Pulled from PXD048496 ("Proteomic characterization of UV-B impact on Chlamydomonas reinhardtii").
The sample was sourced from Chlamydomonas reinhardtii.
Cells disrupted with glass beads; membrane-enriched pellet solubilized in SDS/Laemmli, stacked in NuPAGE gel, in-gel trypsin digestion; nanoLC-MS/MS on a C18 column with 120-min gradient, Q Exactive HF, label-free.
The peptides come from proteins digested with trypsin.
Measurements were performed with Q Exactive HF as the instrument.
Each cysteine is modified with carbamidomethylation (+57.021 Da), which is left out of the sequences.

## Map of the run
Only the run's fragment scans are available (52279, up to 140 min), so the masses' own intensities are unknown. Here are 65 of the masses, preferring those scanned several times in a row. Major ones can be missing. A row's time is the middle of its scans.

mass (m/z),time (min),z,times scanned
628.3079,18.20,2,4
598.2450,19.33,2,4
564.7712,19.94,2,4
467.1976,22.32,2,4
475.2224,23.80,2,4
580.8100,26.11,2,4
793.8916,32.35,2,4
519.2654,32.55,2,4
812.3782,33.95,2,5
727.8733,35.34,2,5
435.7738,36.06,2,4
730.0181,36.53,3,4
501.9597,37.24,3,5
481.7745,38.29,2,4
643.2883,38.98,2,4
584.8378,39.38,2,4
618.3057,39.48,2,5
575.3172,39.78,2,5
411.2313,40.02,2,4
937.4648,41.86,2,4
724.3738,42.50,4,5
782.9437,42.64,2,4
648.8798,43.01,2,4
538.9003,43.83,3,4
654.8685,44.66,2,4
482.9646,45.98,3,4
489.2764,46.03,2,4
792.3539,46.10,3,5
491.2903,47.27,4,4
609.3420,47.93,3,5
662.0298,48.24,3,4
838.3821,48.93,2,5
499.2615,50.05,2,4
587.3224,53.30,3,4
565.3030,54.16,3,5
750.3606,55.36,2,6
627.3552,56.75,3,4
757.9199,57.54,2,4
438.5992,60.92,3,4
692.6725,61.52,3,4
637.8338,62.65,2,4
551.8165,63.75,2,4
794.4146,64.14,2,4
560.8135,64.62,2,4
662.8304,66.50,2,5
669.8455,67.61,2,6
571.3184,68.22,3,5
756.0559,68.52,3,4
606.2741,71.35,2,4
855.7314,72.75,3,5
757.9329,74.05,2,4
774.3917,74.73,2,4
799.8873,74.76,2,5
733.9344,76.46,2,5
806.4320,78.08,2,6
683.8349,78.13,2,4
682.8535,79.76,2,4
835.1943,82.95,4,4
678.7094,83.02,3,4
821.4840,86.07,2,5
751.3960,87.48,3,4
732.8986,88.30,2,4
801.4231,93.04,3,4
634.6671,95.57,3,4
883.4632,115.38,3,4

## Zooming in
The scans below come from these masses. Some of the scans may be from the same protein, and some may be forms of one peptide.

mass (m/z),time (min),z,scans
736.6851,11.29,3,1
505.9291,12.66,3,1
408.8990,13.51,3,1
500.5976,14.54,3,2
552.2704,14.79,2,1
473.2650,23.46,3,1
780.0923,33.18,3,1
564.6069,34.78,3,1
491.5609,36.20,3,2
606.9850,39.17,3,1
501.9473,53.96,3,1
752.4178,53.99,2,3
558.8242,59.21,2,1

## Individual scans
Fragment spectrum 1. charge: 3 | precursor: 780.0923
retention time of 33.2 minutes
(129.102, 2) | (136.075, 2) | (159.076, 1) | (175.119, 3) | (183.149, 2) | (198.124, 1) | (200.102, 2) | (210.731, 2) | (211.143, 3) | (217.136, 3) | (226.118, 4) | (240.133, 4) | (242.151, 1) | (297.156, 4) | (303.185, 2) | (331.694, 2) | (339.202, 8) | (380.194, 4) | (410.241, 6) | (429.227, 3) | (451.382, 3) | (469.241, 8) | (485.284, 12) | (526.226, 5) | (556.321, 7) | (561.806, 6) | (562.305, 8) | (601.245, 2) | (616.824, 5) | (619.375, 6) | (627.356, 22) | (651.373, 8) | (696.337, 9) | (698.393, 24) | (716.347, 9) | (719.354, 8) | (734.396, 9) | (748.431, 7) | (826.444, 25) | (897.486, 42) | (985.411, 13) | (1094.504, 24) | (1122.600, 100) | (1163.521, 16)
ID: SAAPAAPLQPLAQPQAQAAAPAAAR
P(correct): 0.90
From: GYF domain-containing protein (CHLRE_09g396326v5, A0A2K3DEK7)
Identified fragments: 175.12 (y1), 485.28 (y5), 556.32 (y6), 627.36 (y7), 698.39 (y8), 826.44 (y9), 897.49 (y10), 1122.60 (y12), 561.81 (y12^2+), 159.08 (b2), 469.24 (b6), 380.19 (b5-18), 183.15 (int PL-28), 198.12 (int QP-28), 200.10 (int AQ), 211.14 (int PL), 226.12 (int QP), 240.13 (int AAP), 242.15 (int LQ), 297.16 (int AQP), 339.20 (int PLQ), 410.24 (int APLQ), 562.31 (y12^2+ M+1)

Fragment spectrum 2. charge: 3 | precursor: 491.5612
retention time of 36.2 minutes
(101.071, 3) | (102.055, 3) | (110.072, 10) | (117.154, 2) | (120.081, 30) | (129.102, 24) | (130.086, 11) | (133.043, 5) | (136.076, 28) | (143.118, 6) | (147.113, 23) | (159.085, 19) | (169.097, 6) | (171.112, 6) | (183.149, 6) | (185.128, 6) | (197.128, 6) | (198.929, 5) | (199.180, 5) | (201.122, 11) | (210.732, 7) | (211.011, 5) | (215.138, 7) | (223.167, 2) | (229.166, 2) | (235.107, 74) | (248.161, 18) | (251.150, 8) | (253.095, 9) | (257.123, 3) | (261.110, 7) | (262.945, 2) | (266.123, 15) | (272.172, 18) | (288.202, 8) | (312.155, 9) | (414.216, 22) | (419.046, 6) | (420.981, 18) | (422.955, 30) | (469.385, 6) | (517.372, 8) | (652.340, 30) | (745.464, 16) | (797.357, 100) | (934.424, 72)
ID: DFYLHDADTFTK
P(correct): 0.90
From: RIB72 protein (CHLRE_02g091700v5, Q8LKK4)
Identified fragments: 147.11 (y1), 248.16 (y2), 797.36 (y7), 934.42 (y8), 129.10 (y1-18), 130.09 (y1-17), 235.11 (a2), 251.15 (int LH), 253.10 (int HD), 414.22 (int YLH), 110.07 (imm(H)), 120.08 (imm(F)), 136.08 (imm(Y))

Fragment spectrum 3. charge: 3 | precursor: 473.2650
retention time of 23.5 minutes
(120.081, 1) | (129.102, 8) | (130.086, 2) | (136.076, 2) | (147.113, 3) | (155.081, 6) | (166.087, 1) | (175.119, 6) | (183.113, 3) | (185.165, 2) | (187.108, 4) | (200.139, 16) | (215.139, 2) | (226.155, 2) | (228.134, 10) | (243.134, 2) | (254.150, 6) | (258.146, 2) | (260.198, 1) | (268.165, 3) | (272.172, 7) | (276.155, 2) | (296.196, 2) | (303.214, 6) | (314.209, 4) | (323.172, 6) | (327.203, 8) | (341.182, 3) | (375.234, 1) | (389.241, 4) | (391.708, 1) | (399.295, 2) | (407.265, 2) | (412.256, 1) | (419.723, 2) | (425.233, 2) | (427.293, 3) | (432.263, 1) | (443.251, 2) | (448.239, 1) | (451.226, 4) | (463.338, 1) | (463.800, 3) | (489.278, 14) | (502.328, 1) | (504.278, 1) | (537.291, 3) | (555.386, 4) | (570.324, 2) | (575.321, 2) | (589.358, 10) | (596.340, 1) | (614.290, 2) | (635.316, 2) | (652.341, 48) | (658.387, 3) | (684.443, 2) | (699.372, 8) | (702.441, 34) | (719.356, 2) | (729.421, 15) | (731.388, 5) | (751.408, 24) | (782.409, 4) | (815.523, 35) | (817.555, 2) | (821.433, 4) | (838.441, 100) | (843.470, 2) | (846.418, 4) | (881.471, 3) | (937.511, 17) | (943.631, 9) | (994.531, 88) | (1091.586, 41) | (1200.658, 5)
ID: NLVPGVSVYGEKR
P(correct): 0.99
From: rRNA 2'-O-methyltransferase fibrillarin (CHLRE_02g077300v5, A8IA86)
Identified fragments: 175.12 (y1), 303.21 (y2), 489.28 (y4), 652.34 (y5), 751.41 (y6), 838.44 (y7), 419.72 (y7^2+), 937.51 (y8), 994.53 (y9), 1091.59 (y10), 228.13 (b2), 327.20 (b3), 635.32 (y5-17), 537.29 (y10-18^2+), 200.14 (a2), 155.08 (int PG), 187.11 (int VS), 254.15 (int VPG), 258.15 (int EK), 341.18 (int PGVS), 136.08 (imm(Y))

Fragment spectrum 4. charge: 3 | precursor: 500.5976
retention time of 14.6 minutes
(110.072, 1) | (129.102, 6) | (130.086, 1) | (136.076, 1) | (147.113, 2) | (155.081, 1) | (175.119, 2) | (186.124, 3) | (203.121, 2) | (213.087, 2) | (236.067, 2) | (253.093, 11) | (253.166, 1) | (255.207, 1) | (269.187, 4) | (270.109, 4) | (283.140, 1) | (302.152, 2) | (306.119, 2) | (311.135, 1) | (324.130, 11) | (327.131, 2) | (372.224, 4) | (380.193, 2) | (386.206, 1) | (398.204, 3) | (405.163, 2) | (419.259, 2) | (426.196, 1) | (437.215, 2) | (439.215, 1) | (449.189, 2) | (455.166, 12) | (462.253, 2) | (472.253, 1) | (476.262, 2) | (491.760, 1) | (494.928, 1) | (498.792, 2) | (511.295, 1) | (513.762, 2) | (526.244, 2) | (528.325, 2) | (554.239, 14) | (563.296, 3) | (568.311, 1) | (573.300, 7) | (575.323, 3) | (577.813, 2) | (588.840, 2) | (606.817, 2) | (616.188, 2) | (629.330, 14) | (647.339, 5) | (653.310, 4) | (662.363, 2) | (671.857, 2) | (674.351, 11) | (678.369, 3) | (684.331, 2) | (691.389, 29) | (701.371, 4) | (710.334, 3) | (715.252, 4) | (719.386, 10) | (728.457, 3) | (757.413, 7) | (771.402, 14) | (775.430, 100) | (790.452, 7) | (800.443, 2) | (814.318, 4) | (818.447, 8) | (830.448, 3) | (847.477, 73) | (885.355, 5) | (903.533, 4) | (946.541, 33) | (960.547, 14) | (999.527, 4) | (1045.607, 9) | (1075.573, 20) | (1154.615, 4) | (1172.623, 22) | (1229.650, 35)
ID: DHAMVVGVYRPAGK
P(correct): 0.99
From: rRNA 2'-O-methyltransferase fibrillarin (CHLRE_02g077300v5, A8IA86)
Identified fragments: 147.11 (y1), 372.22 (y4), 528.33 (y5), 691.39 (y6), 790.45 (y7), 847.48 (y8), 946.54 (y9), 1045.61 (y10), 462.25 (y13^3+), 253.09 (b2), 324.13 (b3), 455.17 (b4), 554.24 (b5), 653.31 (b6), 710.33 (b7), 129.10 (y1-18), 130.09 (y1-17), 186.12 (y2-18), 511.30 (y5-17), 830.45 (y8-17), 306.12 (b3-18), 526.24 (a5), 494.93 (precursor-17^3+), 302.15 (int AMV), 439.22 (int HAMV), 476.26 (int GVYR), 110.07 (imm(H)), 136.08 (imm(Y))

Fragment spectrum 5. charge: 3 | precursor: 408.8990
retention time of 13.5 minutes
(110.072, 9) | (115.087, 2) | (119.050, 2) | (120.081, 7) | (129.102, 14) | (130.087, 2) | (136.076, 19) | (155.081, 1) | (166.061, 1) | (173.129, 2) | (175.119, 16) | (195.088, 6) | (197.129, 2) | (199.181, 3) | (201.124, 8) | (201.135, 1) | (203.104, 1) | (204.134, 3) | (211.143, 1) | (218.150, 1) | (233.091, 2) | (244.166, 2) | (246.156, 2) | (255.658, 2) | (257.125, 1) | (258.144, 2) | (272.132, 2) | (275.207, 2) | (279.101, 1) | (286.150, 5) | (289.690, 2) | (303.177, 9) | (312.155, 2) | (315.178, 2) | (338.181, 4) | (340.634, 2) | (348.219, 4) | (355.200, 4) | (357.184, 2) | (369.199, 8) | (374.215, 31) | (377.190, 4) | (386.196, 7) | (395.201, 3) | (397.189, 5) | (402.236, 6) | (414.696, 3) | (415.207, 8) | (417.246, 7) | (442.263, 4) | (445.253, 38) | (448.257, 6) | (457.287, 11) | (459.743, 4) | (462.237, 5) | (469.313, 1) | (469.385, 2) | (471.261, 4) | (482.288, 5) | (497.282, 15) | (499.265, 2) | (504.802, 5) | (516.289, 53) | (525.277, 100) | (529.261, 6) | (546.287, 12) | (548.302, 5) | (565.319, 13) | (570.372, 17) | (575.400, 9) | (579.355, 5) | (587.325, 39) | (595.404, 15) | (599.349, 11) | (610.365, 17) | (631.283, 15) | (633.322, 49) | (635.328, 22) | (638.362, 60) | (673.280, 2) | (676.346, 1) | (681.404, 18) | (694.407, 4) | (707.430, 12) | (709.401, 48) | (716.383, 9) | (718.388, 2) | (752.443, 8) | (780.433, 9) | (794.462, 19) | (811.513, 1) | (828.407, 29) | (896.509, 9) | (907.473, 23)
ID: RAPEALAAAAAGR
P(correct): 0.99
From: GYF domain-containing protein (CHLRE_09g396326v5, A0A2K3DEK7)
Identified fragments: 175.12 (y1), 303.18 (y3), 374.22 (y4), 445.25 (y5), 516.29 (y6), 587.33 (y7), 525.28 (b5), 638.36 (b6), 709.40 (b7), 355.20 (b7^2+), 780.43 (b8), 497.28 (b11^2+), 286.15 (y3-17), 357.18 (y4-17), 610.37 (a6), 681.40 (a7), 752.44 (a8)
Apparently also in the isolation window: VLLTSHLGRPK, 3+, precursor 407.59. Ions: 244.17 (y2), 457.29 (y4), 570.37 (y5), 707.43 (y6), 794.46 (y7)

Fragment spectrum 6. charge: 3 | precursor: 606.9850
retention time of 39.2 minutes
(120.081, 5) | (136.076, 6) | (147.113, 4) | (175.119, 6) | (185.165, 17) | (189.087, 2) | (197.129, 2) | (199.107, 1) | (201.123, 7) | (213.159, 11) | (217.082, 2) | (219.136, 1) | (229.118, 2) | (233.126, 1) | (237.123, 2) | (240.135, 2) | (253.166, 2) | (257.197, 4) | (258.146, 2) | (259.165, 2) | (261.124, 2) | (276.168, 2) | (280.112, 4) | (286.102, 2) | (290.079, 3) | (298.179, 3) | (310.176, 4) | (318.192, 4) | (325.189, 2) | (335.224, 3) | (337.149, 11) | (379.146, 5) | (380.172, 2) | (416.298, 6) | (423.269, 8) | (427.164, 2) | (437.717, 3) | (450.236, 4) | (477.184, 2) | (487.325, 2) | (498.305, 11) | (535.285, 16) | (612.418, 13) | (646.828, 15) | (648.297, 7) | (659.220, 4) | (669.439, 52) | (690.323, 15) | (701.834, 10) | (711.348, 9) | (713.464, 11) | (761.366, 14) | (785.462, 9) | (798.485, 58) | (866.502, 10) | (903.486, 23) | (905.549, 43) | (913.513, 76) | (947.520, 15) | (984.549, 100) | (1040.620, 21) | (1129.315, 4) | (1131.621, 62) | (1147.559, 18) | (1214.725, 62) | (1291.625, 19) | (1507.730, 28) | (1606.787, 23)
ID: LVVSECFADEGPVLKR
P(correct): 0.99
From: Large ribosomal subunit protein uL22c (ERY2, Q84U21)
Identified fragments: 175.12 (y1), 416.30 (y3), 612.42 (y5), 669.44 (y6), 335.22 (y6^2+), 798.49 (y7), 913.51 (y8), 984.55 (y9), 1131.62 (y10), 1507.73 (y13), 1606.79 (y14), 213.16 (b2), 701.83 (y12-18^2+), 185.17 (a2), 189.09 (int SE-28), 197.13 (int PV), 217.08 (int SE), 290.08 (int EC), 379.15 (int CFA), 120.08 (imm(F))

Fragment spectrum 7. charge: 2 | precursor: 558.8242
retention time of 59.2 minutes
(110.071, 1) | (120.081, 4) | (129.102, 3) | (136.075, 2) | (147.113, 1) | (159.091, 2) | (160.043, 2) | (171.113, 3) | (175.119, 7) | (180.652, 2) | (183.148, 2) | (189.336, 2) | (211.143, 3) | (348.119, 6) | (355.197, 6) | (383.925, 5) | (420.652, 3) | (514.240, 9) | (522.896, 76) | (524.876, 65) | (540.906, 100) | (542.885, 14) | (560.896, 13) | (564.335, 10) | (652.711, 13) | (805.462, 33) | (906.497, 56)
ID: LPTELVAAFR
P(correct): 0.90
From: Hflx-type G domain-containing protein (CHLRE_16g665650v5, A0A2K3CTV7)
Identified fragments: 175.12 (y1), 805.46 (y7), 906.50 (y8), 211.14 (b2), 183.15 (a2), 120.08 (imm(F))

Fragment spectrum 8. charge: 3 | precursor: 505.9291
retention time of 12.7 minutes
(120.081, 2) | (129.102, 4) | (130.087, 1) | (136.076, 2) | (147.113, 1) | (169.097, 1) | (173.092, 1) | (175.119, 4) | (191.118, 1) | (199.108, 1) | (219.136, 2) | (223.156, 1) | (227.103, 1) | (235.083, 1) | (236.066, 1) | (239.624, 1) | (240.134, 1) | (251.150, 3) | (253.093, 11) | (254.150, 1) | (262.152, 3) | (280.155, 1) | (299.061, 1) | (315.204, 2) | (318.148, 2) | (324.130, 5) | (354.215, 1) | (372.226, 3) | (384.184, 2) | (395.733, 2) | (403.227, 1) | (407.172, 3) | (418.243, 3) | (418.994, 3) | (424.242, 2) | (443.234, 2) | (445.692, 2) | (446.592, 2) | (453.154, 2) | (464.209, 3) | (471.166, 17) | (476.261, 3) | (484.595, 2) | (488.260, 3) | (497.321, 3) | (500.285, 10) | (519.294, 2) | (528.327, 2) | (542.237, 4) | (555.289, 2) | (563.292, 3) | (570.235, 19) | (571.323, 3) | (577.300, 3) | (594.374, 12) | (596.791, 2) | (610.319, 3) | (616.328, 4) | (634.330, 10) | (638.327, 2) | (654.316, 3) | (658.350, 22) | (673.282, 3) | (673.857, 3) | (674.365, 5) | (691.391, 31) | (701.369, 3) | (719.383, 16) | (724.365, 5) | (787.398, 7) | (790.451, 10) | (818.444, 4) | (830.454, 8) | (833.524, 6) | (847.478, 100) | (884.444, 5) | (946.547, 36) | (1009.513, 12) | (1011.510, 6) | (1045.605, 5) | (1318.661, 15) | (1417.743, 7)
Relative to scan 4, this peptide measures about 15.99 Da heavier. Recurring here: that scan's b3, y1, y4, y5, y6, y7, y8 and y9. Shifted by that mass: that scan's b4 to 471.17, b5 to 570.24.
ID: DHAM(ox)VVGVYRPAGK
P(correct): 0.99
From: rRNA 2'-O-methyltransferase fibrillarin (CHLRE_02g077300v5, A8IA86)
Identified fragments: 147.11 (y1), 372.23 (y4), 528.33 (y5), 691.39 (y6), 790.45 (y7), 395.73 (y7^2+), 847.48 (y8), 424.24 (y8^2+), 946.55 (y9), 253.09 (b2), 324.13 (b3), 471.17 (b4), 570.24 (b5), 129.10 (y1-18), 130.09 (y1-17), 354.22 (y4-18), 674.37 (y6-17), 830.45 (y8-17), 235.08 (b2-18), 453.15 (b4-18), 542.24 (a5), 484.60 (precursor-64^3+), 169.10 (int PA), 318.15 (int AM(ox)V), 488.26 (int YRPA), 136.08 (imm(Y))
Apparently also in the isolation window: HLPAGTGPESAPVER, 3+, precursor 506.59. Ions: 175.12 (y1), 251.15 (b2), 403.23 (y3), 476.26 (b5), 500.29 (y4), 571.32 (y5), 634.33 (b7), 658.35 (y6), 787.40 (y7), 884.44 (y8)

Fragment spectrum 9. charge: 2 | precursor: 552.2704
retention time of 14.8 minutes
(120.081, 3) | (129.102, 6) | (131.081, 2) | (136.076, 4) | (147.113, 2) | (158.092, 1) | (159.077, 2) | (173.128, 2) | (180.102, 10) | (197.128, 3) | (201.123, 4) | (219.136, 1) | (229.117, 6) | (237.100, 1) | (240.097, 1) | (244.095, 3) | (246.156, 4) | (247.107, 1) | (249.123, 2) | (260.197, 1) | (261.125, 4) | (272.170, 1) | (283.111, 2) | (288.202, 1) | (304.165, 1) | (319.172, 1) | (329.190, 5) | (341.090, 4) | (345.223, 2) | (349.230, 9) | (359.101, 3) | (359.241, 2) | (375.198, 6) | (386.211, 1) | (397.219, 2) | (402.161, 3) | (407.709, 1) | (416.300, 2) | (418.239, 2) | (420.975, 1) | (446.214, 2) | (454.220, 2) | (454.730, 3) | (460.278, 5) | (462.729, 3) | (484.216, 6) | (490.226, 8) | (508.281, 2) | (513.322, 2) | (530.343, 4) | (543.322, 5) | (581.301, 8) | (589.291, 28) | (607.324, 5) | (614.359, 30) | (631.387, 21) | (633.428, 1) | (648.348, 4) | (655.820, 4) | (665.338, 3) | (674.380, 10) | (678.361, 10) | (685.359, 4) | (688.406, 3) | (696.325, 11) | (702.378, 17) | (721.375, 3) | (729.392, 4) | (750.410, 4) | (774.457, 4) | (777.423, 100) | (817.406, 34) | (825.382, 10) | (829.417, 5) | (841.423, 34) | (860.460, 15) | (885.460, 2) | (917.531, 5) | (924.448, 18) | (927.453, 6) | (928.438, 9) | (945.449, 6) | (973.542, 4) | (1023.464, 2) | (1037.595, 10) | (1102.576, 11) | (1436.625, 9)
ID: SAQDIVDEAR
P(correct): 0.99
From: GYF domain-containing protein (CHLRE_09g396326v5, A0A2K3DEK7)
Identified fragments: 246.16 (y2), 375.20 (y3), 490.23 (y4), 589.29 (y5), 702.38 (y6), 817.41 (y7), 159.08 (b2), 402.16 (b4), 158.09 (y1-17), 927.45 (y8-18), 928.44 (y8-17), 131.08 (a2)

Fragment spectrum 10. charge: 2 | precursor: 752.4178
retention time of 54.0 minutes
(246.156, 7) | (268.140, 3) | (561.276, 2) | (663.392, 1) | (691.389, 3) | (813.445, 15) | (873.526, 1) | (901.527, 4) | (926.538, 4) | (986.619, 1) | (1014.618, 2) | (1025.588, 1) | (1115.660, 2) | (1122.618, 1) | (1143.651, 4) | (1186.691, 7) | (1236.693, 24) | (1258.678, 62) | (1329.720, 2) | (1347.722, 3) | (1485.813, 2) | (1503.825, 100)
ID: (pyro)-QRPNVIPIIEDAR
P(correct): 0.99
From: rRNA 2'-O-methyltransferase fibrillarin (CHLRE_02g077300v5, A8IA86)
Identified fragments: 246.16 (y2), 813.45 (y7), 926.54 (y8), 1236.69 (y11), 268.14 (b2), 691.39 (b6), 901.53 (b8), 1014.62 (b9), 1143.65 (b10), 1258.68 (b11), 1329.72 (b12), 1122.62 (y10-17), 561.28 (b5-17), 663.39 (a6), 873.53 (a8), 986.62 (a9), 1115.66 (a10), 1503.83 (precursor)

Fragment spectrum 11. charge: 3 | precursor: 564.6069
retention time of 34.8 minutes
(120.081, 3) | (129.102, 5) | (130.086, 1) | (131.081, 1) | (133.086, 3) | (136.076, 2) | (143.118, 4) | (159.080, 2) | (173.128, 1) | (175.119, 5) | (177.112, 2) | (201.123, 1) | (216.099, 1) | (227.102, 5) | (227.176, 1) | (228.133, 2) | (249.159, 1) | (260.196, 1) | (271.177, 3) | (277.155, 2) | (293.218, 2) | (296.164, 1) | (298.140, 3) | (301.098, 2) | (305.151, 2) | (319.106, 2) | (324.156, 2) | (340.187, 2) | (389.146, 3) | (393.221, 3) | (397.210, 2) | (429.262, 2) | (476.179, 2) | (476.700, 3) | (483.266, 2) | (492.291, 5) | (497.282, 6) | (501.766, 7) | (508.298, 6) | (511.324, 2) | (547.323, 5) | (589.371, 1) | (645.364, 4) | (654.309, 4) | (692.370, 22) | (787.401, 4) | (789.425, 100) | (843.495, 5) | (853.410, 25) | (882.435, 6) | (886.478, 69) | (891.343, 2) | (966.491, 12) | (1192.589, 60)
ID: ASCIDSTAPPEAVFAR
P(correct): 0.90
From: rRNA 2'-O-methyltransferase fibrillarin (CHLRE_02g077300v5, A8IA86)
Identified fragments: 175.12 (y1), 393.22 (y3), 492.29 (y4), 692.37 (y6), 789.43 (y7), 886.48 (y8), 319.11 (b3), 301.10 (b3-18), 131.08 (a2), 227.10 (int PE), 298.14 (int PEA), 324.16 (int PPE), 389.15 (int CID), 397.21 (int PEAV), 476.18 (int SCID), 120.08 (imm(F))
Apparently also in the isolation window: GIAGSLPELCANPHVR, 3+, precursor 564.29. Ions: 508.30 (y4), 853.41 (y7), 966.49 (y8), 1192.59 (y10)

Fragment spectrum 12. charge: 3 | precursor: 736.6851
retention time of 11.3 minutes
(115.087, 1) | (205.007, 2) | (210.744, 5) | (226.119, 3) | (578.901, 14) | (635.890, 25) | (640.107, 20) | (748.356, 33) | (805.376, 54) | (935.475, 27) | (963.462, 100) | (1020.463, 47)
ID: (pyro)-QPAASRPGSQPQSQGPGASSSSR
P(correct): 0.60
From: Uncharacterized protein (CHLRE_02g104550v5, A0A2K3E2J1), if the peptide is right
Identified fragments: 748.36 (y8), 805.38 (y9), 1020.46 (y11), 963.46 (b10), 935.48 (a10), 226.12 (int QP)

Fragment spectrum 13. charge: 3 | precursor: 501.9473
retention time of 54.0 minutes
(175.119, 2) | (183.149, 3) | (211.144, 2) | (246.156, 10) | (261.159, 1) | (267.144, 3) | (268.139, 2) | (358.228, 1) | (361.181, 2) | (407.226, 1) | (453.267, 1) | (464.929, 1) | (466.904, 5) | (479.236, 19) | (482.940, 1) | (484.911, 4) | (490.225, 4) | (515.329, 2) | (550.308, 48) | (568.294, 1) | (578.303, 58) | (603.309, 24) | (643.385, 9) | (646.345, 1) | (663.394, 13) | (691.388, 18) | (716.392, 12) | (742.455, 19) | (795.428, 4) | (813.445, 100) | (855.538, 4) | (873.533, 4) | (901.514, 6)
Same neutral mass as scan 10, in a different charge state and at about the same time. Shared peaks include scan 10's b2, b6, y2 and y7.
ID: (pyro)-QRPNVIPIIEDAR
P(correct): 0.99
From: rRNA 2'-O-methyltransferase fibrillarin (CHLRE_02g077300v5, A8IA86)
Identified fragments: 175.12 (y1), 246.16 (y2), 361.18 (y3), 490.23 (y4), 603.31 (y5), 716.39 (y6), 813.45 (y7), 407.23 (y7^2+), 268.14 (b2), 479.24 (b4), 578.30 (b5), 691.39 (b6), 795.43 (y7-18), 550.31 (a5), 663.39 (a6), 183.15 (int IP-28), 211.14 (int IP), 453.27 (int PIIE), 568.29 (int PIIED)

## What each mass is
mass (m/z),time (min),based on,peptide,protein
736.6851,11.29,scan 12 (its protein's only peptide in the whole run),(pyro)-QPAASRPGSQPQSQGPGASSSSR (uncertain),"Uncharacterized protein (A0A2K3E2J1), if the peptide is right (rests on one peptide)"
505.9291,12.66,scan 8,DHAM(ox)VVGVYRPAGK,rRNA 2'-O-methyltransferase fibrillarin (A8IA86)
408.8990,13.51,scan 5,RAPEALAAAAAGR,GYF domain-containing protein (A0A2K3DEK7)
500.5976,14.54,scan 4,DHAMVVGVYRPAGK,rRNA 2'-O-methyltransferase fibrillarin (A8IA86)
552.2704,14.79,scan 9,SAQDIVDEAR,GYF domain-containing protein (A0A2K3DEK7)
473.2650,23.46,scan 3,NLVPGVSVYGEKR,rRNA 2'-O-methyltransferase fibrillarin (A8IA86)
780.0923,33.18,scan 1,SAAPAAPLQPLAQPQAQAAAPAAAR,GYF domain-containing protein (A0A2K3DEK7)
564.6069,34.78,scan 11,ASCIDSTAPPEAVFAR,rRNA 2'-O-methyltransferase fibrillarin (A8IA86)
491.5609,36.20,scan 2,DFYLHDADTFTK,RIB72 protein (Q8LKK4)
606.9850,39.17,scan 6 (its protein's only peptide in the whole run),LVVSECFADEGPVLKR,ERY2 (rests on one peptide)
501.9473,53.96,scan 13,(pyro)-QRPNVIPIIEDAR,rRNA 2'-O-methyltransferase fibrillarin (A8IA86)
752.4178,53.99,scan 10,(pyro)-QRPNVIPIIEDAR,rRNA 2'-O-methyltransferase fibrillarin (A8IA86)
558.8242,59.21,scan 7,LPTELVAAFR,Hflx-type G domain-containing protein (A0A2K3CTV7)

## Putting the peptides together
- Scans 1, 5 and 9: 3 peptides of GYF domain-containing protein (CHLRE_09g396326v5, A0A2K3DEK7). These scans cover residues 380-404, 617-629 and 790-799 of its 1173 residues.
- Scans 3, 4, 8, 10, 11 and 13: 4 peptides of rRNA 2'-O-methyltransferase fibrillarin (CHLRE_02g077300v5, A8IA86). These scans cover residues 104-116, 200-212, 260-275 and 299-312 of its 315 residues.